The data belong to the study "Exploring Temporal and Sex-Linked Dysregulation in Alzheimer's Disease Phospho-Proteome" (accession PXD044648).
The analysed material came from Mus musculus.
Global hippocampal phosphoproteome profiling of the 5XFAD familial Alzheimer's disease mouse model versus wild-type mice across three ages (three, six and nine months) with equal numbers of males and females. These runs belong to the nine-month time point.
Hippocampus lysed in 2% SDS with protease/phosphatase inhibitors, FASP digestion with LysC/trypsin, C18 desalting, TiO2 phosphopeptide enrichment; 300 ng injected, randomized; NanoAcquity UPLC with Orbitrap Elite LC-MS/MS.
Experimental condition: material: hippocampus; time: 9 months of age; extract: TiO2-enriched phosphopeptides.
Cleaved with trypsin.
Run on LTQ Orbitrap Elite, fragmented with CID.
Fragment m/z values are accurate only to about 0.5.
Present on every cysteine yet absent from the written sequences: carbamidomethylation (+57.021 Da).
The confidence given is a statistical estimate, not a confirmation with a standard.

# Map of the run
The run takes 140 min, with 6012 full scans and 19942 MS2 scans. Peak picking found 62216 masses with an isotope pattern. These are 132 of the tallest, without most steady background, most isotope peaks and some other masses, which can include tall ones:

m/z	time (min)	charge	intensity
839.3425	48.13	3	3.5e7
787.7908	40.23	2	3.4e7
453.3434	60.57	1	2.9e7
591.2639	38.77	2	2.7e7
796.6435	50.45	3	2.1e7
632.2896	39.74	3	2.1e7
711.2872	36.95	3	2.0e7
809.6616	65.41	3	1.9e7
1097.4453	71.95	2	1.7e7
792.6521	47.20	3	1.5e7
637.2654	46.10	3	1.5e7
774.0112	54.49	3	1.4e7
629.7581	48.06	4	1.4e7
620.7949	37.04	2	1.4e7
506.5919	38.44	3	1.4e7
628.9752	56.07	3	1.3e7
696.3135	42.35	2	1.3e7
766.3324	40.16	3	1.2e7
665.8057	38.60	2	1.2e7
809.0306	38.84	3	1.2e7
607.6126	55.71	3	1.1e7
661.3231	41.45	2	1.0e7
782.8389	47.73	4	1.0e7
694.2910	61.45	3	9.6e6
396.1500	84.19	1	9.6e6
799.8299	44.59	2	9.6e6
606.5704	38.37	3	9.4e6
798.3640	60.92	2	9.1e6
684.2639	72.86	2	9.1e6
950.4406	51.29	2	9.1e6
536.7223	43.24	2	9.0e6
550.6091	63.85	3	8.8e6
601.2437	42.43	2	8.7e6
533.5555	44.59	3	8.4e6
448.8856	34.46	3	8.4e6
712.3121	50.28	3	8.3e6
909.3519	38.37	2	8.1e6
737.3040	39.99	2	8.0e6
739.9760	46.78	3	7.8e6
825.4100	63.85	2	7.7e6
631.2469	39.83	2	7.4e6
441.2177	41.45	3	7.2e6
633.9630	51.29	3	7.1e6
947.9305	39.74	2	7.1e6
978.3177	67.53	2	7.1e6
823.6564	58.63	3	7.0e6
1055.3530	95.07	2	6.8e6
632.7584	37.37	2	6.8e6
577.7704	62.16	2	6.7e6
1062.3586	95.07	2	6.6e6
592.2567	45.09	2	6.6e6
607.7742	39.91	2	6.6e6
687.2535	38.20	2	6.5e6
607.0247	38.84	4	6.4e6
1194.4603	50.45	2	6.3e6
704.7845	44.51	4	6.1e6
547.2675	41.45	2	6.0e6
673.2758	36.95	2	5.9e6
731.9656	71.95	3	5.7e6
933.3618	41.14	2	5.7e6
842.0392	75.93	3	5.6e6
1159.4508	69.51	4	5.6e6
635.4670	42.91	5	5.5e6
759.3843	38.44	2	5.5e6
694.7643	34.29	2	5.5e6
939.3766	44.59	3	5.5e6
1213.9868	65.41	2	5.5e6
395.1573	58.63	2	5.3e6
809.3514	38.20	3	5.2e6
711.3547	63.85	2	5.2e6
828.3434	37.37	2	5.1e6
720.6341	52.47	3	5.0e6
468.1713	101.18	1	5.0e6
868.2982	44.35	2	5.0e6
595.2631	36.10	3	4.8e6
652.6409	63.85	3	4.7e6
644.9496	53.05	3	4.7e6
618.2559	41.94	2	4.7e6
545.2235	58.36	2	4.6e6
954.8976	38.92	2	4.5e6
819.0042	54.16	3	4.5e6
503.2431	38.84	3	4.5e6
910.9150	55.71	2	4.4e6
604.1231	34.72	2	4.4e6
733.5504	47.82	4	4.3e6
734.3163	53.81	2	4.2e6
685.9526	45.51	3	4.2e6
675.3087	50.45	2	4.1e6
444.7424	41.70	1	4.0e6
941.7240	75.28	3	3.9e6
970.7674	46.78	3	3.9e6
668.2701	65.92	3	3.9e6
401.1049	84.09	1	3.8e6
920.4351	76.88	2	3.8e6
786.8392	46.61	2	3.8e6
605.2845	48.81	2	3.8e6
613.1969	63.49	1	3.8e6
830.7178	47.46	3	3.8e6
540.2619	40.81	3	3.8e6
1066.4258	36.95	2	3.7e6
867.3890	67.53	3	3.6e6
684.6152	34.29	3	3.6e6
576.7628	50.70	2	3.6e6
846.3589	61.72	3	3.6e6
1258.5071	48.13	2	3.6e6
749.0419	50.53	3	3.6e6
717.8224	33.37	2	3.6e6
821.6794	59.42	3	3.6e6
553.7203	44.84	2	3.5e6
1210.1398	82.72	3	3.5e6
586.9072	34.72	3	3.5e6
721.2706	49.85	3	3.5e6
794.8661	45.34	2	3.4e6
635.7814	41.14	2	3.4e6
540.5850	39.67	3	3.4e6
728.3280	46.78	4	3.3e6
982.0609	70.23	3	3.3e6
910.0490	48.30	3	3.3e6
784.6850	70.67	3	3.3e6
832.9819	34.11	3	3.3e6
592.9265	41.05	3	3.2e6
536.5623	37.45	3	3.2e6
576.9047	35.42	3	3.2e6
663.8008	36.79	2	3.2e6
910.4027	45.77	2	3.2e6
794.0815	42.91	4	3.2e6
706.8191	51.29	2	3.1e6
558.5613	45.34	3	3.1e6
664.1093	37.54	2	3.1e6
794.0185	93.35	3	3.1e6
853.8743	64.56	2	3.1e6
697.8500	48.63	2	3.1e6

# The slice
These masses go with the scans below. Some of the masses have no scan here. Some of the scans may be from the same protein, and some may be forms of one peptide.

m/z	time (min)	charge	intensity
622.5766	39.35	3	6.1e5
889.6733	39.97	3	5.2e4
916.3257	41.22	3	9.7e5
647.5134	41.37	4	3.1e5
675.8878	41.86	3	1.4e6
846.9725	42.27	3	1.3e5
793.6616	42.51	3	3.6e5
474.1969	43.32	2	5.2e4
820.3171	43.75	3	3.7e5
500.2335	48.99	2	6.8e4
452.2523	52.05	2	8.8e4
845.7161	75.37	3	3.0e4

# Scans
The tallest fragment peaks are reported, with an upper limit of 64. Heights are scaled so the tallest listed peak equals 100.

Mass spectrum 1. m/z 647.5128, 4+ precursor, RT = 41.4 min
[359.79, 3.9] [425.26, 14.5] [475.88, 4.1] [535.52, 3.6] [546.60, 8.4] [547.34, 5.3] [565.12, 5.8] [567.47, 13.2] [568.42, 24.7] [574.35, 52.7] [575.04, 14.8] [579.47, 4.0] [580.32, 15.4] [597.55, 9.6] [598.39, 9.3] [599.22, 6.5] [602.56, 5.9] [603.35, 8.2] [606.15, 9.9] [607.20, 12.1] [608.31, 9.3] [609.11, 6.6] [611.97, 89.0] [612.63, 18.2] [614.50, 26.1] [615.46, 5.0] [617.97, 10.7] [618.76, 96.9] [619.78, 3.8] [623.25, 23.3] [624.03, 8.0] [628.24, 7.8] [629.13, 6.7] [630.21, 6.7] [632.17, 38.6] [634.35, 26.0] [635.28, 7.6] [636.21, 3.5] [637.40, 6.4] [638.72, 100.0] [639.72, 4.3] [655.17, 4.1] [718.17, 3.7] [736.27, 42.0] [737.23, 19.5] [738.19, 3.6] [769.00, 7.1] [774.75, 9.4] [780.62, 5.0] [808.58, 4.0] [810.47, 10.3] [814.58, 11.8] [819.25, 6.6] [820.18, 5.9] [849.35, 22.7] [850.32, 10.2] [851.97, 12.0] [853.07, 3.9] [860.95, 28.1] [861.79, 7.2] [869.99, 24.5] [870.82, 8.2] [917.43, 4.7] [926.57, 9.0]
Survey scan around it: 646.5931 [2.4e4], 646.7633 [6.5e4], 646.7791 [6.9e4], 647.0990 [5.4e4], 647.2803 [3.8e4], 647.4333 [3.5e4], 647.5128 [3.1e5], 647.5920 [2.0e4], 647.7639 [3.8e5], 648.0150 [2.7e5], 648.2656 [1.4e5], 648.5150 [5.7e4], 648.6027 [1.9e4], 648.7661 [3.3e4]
Interpreted peaks: y5 (607.20), y6 +E (736.27), y7 +I (849.35), y7++ (425.26), b13++ (769.00), b14++ +T (819.25), b15++ +T (869.99), b16++ +I (926.57), b14-H2O++ (810.47), b15-H2O++ (860.95), b10++ or b16+++ (617.97), precursor-H3PO4++++ (623.25), y6 isotope (737.23), y7 isotope (850.32)
Matches:
1) KNDGVKES(ph)S(ph)ESTNTTIEDEDTK: outside chance, 25%
2) KNDGVKESS(ph)ES(ph)TNTTIEDEDTK: outside chance, 20%
3) KNDGVKES(ph)SES(ph)TNTTIEDEDTK: outside chance, 15%
4) KNDGVKESSES(ph)T(ph)NTTIEDEDTK: outside chance, 10%
Positional isomers that this scan does not fully resolve.
Protein: Calcium/calmodulin-dependent protein kinase type II subunit alpha (Camk2a, P11798), if the peptide is right

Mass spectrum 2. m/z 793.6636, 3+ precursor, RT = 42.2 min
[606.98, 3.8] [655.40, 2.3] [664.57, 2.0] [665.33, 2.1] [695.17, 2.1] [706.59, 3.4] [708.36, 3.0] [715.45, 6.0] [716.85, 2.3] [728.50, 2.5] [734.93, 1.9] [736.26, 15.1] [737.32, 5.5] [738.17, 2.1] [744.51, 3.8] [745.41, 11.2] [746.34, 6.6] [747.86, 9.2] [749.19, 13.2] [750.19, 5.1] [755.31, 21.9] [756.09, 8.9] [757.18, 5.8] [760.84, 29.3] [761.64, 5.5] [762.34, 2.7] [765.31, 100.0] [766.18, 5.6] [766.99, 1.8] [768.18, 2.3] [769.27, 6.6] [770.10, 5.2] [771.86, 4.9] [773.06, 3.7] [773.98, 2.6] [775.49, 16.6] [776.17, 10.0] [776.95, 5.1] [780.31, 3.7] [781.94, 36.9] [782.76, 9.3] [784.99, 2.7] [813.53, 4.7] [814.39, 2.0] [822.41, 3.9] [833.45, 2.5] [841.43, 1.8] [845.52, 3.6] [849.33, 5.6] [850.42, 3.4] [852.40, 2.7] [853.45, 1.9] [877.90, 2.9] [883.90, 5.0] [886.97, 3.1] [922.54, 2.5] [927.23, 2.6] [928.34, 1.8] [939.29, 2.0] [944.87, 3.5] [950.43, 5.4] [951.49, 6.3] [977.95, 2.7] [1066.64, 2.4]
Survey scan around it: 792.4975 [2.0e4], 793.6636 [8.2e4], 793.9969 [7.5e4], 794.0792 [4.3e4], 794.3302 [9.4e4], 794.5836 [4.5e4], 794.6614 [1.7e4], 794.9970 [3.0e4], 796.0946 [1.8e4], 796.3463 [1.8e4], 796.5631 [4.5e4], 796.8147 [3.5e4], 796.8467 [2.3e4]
Interpreted peaks: y6 (736.26), y7 +I (849.33), y8 +T (950.43), b14++ (765.31), b14-H3PO4++ (716.85), y6 isotope (737.32), y7 isotope (850.42)
Matches:
1) NDGVKES(ph)SESTNTTIEDEDTK: uncertain, 40%
2) NDGVKESS(ph)ESTNTTIEDEDTK: outside chance, 35%
3) NDGVKESSES(ph)TNTTIEDEDTK: outside chance, 15%
4) NDGVKESSEST(ph)NTTIEDEDTK: outside chance, 5%
Positional isomers that this scan does not fully resolve.
Protein: Calcium/calmodulin-dependent protein kinase type II subunit alpha (Camk2a, P11798)

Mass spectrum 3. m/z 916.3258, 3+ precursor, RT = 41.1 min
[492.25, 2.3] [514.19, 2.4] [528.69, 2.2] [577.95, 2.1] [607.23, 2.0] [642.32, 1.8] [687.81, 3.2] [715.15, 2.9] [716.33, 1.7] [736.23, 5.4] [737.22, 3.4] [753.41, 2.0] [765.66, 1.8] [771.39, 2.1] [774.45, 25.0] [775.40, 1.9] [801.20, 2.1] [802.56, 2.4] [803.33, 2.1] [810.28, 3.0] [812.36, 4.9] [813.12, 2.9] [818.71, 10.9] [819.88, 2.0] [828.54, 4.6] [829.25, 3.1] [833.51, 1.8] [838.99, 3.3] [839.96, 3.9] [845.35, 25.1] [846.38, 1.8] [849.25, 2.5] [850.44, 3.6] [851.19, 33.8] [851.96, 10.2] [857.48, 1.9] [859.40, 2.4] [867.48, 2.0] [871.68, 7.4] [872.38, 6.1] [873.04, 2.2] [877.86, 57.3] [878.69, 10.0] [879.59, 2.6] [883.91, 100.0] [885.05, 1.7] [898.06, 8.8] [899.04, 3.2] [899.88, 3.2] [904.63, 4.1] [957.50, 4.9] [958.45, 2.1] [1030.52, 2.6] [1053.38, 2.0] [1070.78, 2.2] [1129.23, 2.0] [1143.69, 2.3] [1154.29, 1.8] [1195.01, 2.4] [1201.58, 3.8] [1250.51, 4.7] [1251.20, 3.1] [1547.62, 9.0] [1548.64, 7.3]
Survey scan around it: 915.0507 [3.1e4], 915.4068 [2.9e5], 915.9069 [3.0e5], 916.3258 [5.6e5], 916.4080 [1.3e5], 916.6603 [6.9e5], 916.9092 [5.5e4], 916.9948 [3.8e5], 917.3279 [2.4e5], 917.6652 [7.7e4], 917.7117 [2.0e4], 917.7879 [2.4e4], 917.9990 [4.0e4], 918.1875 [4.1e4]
Interpreted peaks: y4 (492.25), y5 +D (607.23), y6 +E (736.23), y7 +I (849.25), y8 +T(ph) (1030.52), b5 (514.19), b6 +K (642.32), b7 +E (771.39), b14++ (859.40), b17++ +T(ph)IE (1070.78), b20++ +DED (1250.51), b10-H3PO4++ (528.69), b14-H3PO4++ (810.28), b16-H3PO4++ (957.50), b20-H3PO4++ (1201.58), precursor-H3PO4+++ (883.91)
Matches:
1) KNDGVKES(ph)SES(ph)T(ph)NTT(ph)IEDEDTK: outside chance, 25%
2) KNDGVKESS(ph)ES(ph)T(ph)NTT(ph)IEDEDTK: outside chance, 15%
3) KNDGVKES(ph)SES(ph)TNT(ph)T(ph)IEDEDTK: outside chance, 10%
4) KNDGVKES(ph)S(ph)ES(ph)TNTT(ph)IEDEDTK: outside chance, 10%
Positional isomers that this scan does not fully resolve.
Protein: Calcium/calmodulin-dependent protein kinase type II subunit alpha (Camk2a, P11798), if the peptide is right

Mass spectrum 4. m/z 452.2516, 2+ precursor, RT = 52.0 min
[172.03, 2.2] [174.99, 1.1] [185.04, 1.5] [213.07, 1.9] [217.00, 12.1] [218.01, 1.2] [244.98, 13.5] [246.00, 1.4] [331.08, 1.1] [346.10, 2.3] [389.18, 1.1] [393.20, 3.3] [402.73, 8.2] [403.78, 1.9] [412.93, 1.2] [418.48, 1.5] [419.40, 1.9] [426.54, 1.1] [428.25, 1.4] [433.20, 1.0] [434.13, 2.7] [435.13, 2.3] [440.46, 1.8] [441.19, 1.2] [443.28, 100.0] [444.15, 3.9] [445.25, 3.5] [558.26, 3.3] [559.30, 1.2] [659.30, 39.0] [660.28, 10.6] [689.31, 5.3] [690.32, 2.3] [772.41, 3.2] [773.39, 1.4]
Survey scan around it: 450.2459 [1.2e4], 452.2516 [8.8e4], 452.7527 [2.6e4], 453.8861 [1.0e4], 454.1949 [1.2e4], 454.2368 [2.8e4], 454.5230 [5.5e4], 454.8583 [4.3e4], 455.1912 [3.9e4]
Interpreted peaks: y5 (558.26), y6 +T (659.30), y7 +L (772.41), b2 +ML (244.98), b3 +T (346.10), a2 or y2-NH3 (217.00), precursor-H2O++ (443.28), y5 isotope (559.30), y6 isotope (660.28), y7 isotope (773.39)
Matches:
1) MLTINPSK: secure, 99%
Protein: Calcium/calmodulin-dependent protein kinase type II subunit alpha (Camk2a, P11798)

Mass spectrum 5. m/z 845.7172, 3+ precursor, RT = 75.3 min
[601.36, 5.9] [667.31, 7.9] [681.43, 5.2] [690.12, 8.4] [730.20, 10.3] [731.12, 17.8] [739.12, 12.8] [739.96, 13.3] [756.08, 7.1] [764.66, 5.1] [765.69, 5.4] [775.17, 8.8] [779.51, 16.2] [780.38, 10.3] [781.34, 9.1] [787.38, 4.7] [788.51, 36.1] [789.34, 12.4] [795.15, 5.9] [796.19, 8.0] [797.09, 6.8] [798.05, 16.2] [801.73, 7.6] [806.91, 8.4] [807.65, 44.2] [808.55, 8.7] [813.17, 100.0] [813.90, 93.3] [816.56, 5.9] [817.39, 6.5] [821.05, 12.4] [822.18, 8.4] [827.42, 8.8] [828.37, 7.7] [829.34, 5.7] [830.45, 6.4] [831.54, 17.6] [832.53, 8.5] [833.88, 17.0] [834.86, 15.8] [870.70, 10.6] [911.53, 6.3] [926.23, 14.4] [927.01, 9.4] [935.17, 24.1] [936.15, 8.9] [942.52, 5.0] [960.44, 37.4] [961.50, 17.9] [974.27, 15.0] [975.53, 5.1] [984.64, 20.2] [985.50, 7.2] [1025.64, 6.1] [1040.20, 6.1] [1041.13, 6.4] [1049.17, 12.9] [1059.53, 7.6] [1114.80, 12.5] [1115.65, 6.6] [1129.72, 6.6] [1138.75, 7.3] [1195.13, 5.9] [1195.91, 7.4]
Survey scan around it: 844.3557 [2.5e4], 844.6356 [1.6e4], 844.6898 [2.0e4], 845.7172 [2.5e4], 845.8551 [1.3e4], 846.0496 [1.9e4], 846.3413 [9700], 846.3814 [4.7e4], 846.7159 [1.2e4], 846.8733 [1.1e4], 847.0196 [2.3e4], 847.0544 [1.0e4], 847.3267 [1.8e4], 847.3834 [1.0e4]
Interpreted peaks: y5 (601.36), y7 +TE (831.54), y8 +E (960.44), y9 +V (1059.53), y12++ +RS(ph)Q (756.08), y14++ +DN (870.70), y15++ +E (935.17), y16++ +V (984.64), y17++ +E (1049.17), y18++ +M (1114.80), b6 (667.31), b7 +E (796.19), b13++ (788.51), b20++ (1195.13), y8-H2O (942.52), b12++ or b13-H3PO4++ (739.12), precursor-H3PO4+++ (813.17), y7 isotope (832.53), y8 isotope (961.50)
Matches:
1) GSYMEVEDNRS(ph)QVETEDLILK: secure, 99%
Protein: Aquaporin-4 (Aqp4, A0A5F8MQ17)

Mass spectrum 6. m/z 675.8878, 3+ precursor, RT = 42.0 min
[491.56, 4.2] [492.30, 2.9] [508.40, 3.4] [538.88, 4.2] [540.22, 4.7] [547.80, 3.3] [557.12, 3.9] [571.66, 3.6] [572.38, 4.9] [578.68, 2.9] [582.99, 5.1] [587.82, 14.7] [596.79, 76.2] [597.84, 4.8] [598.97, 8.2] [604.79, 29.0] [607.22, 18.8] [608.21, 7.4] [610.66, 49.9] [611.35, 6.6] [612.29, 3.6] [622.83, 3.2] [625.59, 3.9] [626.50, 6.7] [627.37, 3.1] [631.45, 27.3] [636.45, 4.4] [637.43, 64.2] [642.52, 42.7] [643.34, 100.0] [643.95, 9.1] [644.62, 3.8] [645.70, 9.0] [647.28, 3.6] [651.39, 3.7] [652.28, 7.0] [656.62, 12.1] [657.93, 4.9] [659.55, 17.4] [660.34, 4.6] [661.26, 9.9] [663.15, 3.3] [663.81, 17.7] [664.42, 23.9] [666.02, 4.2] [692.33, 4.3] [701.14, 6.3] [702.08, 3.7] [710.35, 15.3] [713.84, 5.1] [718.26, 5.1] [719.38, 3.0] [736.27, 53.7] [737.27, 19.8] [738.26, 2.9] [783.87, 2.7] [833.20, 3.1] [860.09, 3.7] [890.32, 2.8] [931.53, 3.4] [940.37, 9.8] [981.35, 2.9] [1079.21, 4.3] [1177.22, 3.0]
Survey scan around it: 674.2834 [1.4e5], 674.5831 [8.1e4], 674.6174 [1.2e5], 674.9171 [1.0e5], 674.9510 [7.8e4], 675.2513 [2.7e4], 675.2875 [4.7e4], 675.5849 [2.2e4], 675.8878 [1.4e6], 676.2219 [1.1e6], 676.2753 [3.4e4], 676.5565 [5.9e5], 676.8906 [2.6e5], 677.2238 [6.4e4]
Interpreted peaks: y4 (492.30), y5 +D (607.22), y6 +E (736.27), y11++ (713.84), b9 (1177.22), b10++ +I (645.70), b11++ +E (710.35), b9-H3PO4 (1079.21), b9-H3PO4++ (540.22), b10-H3PO4++ (596.79), b11-H3PO4++ (661.26), precursor-H3PO4+++ (643.34), y5 isotope (608.21), y6 isotope (737.27)
Matches:
1) ESS(ph)ESTNT(ph)T(ph)IEDEDTK: outside chance, 25%
2) ES(ph)SESTNT(ph)T(ph)IEDEDTK: outside chance, 20%
3) ES(ph)S(ph)ES(ph)TNTTIEDEDTK: outside chance, 5%
4) ESSES(ph)TNT(ph)T(ph)IEDEDTK: outside chance, 5%
Positional isomers that this scan does not fully resolve.
Protein: Calcium/calmodulin-dependent protein kinase type II subunit alpha (Camk2a, P11798), if the peptide is right

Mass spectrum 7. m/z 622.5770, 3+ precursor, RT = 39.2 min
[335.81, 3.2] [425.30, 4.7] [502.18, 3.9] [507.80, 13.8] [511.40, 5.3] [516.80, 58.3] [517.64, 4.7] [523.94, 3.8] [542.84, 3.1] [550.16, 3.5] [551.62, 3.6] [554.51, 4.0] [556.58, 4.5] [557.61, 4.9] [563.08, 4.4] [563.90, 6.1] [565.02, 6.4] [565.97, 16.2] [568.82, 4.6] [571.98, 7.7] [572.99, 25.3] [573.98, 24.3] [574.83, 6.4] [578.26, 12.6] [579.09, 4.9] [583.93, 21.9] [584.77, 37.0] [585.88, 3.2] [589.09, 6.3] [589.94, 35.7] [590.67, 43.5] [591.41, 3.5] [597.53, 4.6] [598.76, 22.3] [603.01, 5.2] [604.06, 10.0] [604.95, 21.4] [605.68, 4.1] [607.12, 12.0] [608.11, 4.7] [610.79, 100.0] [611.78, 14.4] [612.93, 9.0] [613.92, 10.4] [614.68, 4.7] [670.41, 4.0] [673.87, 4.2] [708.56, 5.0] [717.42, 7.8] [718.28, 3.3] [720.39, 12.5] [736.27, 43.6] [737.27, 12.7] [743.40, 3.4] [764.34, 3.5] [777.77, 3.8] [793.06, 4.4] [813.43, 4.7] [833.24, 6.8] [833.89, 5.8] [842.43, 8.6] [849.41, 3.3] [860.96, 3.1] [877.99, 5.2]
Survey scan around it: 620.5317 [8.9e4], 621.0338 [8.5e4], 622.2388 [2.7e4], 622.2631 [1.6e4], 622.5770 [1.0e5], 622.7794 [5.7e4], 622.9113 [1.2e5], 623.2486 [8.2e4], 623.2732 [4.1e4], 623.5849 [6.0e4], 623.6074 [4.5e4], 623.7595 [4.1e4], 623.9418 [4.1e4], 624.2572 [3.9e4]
Interpreted peaks: y5 (607.12), y6 +E (736.27), y7 +I (849.41), b10++ (565.97), b10-H3PO4++ (516.80), precursor-H3PO4+++ (589.94), y5 isotope (608.11), y6 isotope (737.27)
Matches:
1) ESSESTNT(ph)TIEDEDTK: uncertain, 40%
2) ESSEST(ph)NTTIEDEDTK: outside chance, 10%
3) ESSESTNTT(ph)IEDEDTK: outside chance, 10%
4) ESSES(ph)TNTTIEDEDTK: outside chance, 10%
Positional isomers that this scan does not fully resolve.
Protein: Calcium/calmodulin-dependent protein kinase type II subunit alpha (Camk2a, P11798), if the peptide is right

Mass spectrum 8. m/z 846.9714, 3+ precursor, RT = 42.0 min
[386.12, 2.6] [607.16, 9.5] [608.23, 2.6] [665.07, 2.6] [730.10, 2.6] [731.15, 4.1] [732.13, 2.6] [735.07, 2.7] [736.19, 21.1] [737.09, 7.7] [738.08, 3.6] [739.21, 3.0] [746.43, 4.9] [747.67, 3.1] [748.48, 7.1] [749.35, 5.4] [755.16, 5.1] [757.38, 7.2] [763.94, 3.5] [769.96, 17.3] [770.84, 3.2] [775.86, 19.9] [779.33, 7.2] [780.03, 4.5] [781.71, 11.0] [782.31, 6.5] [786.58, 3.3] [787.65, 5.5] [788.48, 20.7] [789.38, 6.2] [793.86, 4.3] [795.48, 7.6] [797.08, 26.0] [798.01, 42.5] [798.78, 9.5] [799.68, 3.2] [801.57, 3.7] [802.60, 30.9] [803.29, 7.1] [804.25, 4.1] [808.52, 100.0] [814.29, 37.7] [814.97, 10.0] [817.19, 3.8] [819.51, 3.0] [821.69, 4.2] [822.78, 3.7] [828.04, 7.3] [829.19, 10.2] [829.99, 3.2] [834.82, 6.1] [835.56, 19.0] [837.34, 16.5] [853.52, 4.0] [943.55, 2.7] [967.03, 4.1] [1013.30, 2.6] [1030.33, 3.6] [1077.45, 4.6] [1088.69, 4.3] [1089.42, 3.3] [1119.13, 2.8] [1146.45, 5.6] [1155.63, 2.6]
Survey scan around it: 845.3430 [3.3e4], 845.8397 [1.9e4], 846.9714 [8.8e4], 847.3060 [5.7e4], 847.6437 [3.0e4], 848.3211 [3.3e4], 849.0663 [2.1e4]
Interpreted peaks: y5 (607.16), y6 +E (736.19), y8 +T(ph)I (1030.33), y17++ (1077.45), y19++ +GV (1155.63), b4 (386.12), y12-H2O++ (788.48), b14-H3PO4++ or y12++ (797.08), precursor-H3PO4+++ (814.29), y5 isotope (608.23), y6 isotope (737.09)
Matches:
1) NDGVKESSES(ph)T(ph)NTT(ph)IEDEDTK: outside chance, 10%
2) NDGVKESS(ph)ES(ph)TNTT(ph)IEDEDTK: outside chance, 10%
3) NDGVKES(ph)SES(ph)TNTT(ph)IEDEDTK: outside chance, 10%
4) NDGVKES(ph)SEST(ph)NTT(ph)IEDEDTK: outside chance, 5%
Positional isomers that this scan does not fully resolve.
Protein: Calcium/calmodulin-dependent protein kinase type II subunit alpha (Camk2a, P11798), if the peptide is right

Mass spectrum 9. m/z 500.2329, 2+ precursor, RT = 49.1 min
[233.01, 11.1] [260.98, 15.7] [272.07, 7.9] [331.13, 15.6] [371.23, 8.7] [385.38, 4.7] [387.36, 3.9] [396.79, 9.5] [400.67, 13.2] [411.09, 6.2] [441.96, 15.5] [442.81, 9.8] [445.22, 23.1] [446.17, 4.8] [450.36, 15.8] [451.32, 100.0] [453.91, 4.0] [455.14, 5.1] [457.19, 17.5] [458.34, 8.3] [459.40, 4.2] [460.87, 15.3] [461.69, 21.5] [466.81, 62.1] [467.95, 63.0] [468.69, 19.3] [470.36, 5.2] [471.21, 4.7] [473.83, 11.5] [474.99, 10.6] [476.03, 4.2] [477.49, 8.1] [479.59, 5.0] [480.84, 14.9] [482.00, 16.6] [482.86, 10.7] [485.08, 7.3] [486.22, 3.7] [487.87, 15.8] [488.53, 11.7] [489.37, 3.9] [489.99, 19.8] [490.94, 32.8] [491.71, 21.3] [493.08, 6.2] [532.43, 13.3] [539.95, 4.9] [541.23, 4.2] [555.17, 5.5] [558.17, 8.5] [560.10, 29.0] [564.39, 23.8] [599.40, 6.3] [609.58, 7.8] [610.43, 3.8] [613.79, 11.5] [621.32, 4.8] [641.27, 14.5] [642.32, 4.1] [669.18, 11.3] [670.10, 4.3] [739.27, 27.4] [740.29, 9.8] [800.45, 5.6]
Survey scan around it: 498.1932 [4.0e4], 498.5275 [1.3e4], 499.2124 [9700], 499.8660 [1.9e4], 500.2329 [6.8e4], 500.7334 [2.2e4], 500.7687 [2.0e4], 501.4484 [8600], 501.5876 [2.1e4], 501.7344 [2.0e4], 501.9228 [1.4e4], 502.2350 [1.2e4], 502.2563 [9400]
Interpreted peaks: y3 +PSK (331.13), y4 +N (445.22), y5 +I (558.17), y6 +T(ph) (739.27), b2 +M(ox)L (260.98), b3 +T(ph) (441.96), b4 +I (555.17), b5 +N (669.18), y5-NH3 (541.23), y6-H3PO4 (641.27), b4-H3PO4 (457.19), a2 (233.01), precursor-H3PO4++ (451.32), precursor-H2O++ (490.94), y4 isotope (446.17), y6-H3PO4 isotope (642.32), b5 isotope (670.10), y6 isotope (740.29)
Matches:
1) M(ox)LT(ph)INPSK: secure, 98%
Protein: Calcium/calmodulin-dependent protein kinase type II subunit alpha (Camk2a, P11798)

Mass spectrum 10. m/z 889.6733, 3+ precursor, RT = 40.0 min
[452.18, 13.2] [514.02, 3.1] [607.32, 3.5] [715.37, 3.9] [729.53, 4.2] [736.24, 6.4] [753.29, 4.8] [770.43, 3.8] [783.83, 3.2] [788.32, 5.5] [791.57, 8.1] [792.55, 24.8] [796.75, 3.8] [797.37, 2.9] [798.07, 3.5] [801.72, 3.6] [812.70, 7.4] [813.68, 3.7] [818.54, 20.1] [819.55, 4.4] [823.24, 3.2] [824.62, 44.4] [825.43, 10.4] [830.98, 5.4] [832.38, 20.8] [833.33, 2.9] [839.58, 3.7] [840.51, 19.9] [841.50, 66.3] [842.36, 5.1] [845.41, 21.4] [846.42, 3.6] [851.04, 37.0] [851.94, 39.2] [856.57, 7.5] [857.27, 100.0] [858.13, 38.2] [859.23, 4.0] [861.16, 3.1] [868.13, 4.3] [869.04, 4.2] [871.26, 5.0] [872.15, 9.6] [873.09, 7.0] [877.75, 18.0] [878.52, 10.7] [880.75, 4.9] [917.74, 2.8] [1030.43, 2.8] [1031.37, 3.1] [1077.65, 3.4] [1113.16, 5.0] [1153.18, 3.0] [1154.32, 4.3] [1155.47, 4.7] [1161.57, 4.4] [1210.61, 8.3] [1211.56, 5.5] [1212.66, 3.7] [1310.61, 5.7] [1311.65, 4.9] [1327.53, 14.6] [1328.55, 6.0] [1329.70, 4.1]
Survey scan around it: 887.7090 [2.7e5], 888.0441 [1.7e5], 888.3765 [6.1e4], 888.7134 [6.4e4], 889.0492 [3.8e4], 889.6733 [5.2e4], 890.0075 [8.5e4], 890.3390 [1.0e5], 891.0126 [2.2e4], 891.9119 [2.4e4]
Interpreted peaks: y5 (607.32), y6 +E (736.24), y8 +T(ph)I (1030.43), y12++ (797.37), y19++ (1155.47), b20++ (1210.61), y7-NH3 (832.38), b8-H2O (840.51), b14-H3PO4++ (770.43), b15-H3PO4++ (861.16), b20-H3PO4++ (1161.57), precursor-H3PO4+++ (857.27), y7-NH3 isotope (833.33)
Matches:
1) KNDGVKESSES(ph)T(ph)NTT(ph)IEDEDTK: outside chance, 20%
2) KNDGVKESSES(ph)TNT(ph)T(ph)IEDEDTK: outside chance, 10%
3) KNDGVKES(ph)SES(ph)TNTT(ph)IEDEDTK: outside chance, 10%
4) KNDGVKESS(ph)ES(ph)TNTT(ph)IEDEDTK: outside chance, 5%
Positional isomers that this scan does not fully resolve.
Protein: Calcium/calmodulin-dependent protein kinase type II subunit alpha (Camk2a, P11798), if the peptide is right

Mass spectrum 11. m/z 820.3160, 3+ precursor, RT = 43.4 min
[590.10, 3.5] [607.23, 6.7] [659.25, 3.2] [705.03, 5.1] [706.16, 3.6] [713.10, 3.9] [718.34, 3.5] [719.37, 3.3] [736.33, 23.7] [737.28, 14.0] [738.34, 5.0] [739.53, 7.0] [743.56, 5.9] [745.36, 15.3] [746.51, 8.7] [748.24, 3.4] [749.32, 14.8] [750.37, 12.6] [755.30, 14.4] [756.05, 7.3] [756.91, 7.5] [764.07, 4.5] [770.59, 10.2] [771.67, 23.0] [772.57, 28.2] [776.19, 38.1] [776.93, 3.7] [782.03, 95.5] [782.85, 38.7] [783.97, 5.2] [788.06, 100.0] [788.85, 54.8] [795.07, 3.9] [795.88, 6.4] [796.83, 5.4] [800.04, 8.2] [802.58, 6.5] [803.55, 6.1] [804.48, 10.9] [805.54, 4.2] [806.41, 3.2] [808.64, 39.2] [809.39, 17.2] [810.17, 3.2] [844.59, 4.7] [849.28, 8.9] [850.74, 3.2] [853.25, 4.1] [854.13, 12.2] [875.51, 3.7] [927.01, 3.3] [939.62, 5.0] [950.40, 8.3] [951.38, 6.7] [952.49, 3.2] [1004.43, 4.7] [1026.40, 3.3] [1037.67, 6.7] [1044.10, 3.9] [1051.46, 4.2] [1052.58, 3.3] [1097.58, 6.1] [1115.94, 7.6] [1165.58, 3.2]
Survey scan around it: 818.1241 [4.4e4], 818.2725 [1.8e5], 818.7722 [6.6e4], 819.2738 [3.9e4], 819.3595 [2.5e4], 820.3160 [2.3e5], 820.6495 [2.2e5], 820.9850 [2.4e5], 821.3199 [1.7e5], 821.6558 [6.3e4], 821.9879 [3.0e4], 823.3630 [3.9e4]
Interpreted peaks: y5 (607.23), y6 +E (736.33), y7 +I (849.28), y8 +T (950.40), y9 +T (1051.46), y10 +N (1165.58), y13++ +ES(ph)T (782.03), b9 (1026.40), b13++ (755.30), b14-H3PO4++ (756.91), precursor-H3PO4+++ (788.06), y6 isotope (737.28), y9 isotope (1052.58)
Matches:
1) NDGVKES(ph)SES(ph)TNTTIEDEDTK: uncertain, 40%
2) NDGVKESS(ph)ES(ph)TNTTIEDEDTK: outside chance, 20%
3) NDGVKES(ph)SEST(ph)NTTIEDEDTK: outside chance, 15%
4) NDGVKES(ph)S(ph)ESTNTTIEDEDTK: outside chance, 15%
Positional isomers that this scan does not fully resolve.
Protein: Calcium/calmodulin-dependent protein kinase type II subunit alpha (Camk2a, P11798)

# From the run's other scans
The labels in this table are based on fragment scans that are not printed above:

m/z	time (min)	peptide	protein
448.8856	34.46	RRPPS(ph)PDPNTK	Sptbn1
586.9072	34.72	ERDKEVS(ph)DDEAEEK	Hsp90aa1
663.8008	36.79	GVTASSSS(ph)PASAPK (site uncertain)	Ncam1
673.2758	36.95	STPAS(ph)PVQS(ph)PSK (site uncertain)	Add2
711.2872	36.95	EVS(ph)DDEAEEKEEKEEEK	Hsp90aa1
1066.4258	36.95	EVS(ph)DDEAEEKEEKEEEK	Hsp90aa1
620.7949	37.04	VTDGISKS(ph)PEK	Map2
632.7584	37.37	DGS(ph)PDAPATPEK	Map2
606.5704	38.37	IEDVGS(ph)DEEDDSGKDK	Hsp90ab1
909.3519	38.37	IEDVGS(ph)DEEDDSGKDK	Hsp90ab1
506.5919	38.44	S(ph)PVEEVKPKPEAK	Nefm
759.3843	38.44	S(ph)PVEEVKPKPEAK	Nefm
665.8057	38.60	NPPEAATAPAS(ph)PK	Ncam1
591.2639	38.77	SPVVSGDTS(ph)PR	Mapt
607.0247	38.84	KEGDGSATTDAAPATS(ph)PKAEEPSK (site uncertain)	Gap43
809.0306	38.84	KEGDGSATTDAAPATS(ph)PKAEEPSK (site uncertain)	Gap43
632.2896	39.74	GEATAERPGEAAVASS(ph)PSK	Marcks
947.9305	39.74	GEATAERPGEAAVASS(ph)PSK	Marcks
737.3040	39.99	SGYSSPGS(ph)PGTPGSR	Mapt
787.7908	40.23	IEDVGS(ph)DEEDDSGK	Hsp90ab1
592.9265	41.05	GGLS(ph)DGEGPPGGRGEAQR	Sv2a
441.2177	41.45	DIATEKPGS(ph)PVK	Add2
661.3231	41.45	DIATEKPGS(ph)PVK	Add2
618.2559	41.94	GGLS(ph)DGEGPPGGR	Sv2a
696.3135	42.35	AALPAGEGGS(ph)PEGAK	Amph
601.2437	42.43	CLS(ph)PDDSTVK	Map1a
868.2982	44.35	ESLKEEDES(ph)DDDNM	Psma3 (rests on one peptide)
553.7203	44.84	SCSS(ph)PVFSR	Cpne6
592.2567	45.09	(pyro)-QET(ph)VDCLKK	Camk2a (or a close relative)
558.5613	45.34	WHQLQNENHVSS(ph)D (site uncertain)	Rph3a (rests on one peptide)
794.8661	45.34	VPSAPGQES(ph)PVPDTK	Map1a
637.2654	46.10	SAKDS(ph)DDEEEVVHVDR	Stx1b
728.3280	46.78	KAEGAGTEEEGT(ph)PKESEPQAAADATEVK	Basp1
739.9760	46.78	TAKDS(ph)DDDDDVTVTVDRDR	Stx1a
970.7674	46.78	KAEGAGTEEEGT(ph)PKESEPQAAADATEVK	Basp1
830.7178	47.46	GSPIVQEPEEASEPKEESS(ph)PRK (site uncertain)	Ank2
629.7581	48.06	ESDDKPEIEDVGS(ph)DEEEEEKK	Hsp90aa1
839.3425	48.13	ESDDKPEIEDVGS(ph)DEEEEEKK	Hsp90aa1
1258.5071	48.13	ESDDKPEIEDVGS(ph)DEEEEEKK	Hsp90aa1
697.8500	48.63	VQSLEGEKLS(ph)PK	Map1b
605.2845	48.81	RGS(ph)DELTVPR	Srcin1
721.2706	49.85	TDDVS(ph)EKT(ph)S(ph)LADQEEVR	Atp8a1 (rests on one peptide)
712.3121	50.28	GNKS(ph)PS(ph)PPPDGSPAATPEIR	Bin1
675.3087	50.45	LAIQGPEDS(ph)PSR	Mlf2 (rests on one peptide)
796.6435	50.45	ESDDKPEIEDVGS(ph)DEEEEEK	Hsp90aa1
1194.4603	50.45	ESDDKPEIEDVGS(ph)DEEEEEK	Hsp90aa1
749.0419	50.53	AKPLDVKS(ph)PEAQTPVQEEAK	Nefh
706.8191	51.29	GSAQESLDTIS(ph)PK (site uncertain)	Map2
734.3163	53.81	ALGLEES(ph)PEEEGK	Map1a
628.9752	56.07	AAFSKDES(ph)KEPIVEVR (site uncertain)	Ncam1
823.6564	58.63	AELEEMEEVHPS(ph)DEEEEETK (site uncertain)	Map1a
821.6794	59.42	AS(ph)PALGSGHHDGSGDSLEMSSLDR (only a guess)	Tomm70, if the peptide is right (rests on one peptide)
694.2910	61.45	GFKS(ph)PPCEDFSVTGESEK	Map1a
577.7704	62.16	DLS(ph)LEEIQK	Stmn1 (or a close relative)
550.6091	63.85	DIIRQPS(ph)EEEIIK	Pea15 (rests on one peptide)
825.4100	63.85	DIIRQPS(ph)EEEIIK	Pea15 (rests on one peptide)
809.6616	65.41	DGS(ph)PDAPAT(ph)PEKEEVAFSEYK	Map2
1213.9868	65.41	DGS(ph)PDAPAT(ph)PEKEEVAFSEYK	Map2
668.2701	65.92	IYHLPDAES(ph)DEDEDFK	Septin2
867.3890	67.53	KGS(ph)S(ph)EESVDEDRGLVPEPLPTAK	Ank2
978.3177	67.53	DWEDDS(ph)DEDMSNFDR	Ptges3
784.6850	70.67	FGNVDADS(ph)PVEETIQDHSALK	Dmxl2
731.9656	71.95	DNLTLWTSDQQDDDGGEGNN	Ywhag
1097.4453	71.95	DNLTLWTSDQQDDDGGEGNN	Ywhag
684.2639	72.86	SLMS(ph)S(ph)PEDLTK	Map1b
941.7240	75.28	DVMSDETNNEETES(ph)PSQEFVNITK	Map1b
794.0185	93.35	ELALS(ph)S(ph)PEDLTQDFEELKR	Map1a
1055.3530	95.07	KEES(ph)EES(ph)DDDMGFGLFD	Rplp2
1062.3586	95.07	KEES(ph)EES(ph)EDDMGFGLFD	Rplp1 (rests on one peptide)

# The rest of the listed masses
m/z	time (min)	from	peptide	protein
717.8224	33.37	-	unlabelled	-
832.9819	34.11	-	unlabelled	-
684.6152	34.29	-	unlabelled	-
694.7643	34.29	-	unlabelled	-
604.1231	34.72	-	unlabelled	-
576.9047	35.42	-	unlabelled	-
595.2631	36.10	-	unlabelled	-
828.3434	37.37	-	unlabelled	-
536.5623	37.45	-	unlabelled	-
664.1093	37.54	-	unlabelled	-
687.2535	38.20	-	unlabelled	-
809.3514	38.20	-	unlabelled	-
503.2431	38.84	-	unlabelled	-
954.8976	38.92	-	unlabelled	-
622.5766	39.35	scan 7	ESSESTNT(ph)TIEDEDTK (only a guess)	Camk2a, if the peptide is right
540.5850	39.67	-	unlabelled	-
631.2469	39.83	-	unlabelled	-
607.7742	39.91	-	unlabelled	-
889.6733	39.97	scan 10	KNDGVKESSES(ph)T(ph)NTT(ph)IEDEDTK (only a guess)	Camk2a, if the peptide is right
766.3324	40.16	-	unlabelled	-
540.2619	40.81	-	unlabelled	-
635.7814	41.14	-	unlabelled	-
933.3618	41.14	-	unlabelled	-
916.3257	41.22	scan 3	KNDGVKES(ph)SES(ph)T(ph)NTT(ph)IEDEDTK (only a guess)	Camk2a, if the peptide is right
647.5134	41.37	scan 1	KNDGVKES(ph)S(ph)ESTNTTIEDEDTK (only a guess)	Camk2a, if the peptide is right
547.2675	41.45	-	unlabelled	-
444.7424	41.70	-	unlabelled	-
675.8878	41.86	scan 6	ESS(ph)ESTNT(ph)T(ph)IEDEDTK (only a guess)	Camk2a, if the peptide is right
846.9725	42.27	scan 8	NDGVKESSES(ph)T(ph)NTT(ph)IEDEDTK (only a guess)	Camk2a, if the peptide is right
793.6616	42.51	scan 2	NDGVKES(ph)SESTNTTIEDEDTK (site uncertain)	Camk2a
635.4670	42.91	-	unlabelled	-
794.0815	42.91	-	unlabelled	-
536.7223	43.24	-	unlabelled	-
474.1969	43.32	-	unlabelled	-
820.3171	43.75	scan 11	NDGVKES(ph)SES(ph)TNTTIEDEDTK (site uncertain)	Camk2a
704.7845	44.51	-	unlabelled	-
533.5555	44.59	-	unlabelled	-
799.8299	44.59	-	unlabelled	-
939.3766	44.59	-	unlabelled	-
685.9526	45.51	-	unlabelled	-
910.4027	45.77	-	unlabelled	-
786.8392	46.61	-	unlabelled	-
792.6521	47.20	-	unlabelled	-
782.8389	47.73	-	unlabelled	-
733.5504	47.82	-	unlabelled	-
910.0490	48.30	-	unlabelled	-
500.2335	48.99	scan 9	M(ox)LT(ph)INPSK	Camk2a
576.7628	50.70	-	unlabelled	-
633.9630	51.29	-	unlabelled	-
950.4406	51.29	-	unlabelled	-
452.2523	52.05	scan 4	MLTINPSK	Camk2a
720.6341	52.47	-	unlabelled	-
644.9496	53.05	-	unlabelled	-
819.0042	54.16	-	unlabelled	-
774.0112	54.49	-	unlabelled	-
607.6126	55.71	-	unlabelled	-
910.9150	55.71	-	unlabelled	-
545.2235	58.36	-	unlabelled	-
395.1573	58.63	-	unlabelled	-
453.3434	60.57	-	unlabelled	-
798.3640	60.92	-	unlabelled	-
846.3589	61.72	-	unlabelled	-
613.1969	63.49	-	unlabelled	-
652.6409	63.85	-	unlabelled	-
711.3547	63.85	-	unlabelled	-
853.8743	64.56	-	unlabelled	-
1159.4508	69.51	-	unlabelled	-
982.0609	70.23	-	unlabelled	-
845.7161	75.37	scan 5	GSYMEVEDNRS(ph)QVETEDLILK	Aqp4
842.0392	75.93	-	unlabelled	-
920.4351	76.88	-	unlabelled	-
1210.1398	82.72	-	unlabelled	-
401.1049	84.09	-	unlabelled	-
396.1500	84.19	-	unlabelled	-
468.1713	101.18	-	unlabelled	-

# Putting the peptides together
- Scans 2, 4, 9 and 11: 2 peptides of Calcium/calmodulin-dependent protein kinase type II subunit alpha (Camk2a, P11798). These scans cover residues 251-258 and 324-344 of its 478 residues. Scans 1, 3, 6, 7, 8 and 10 may belong here too.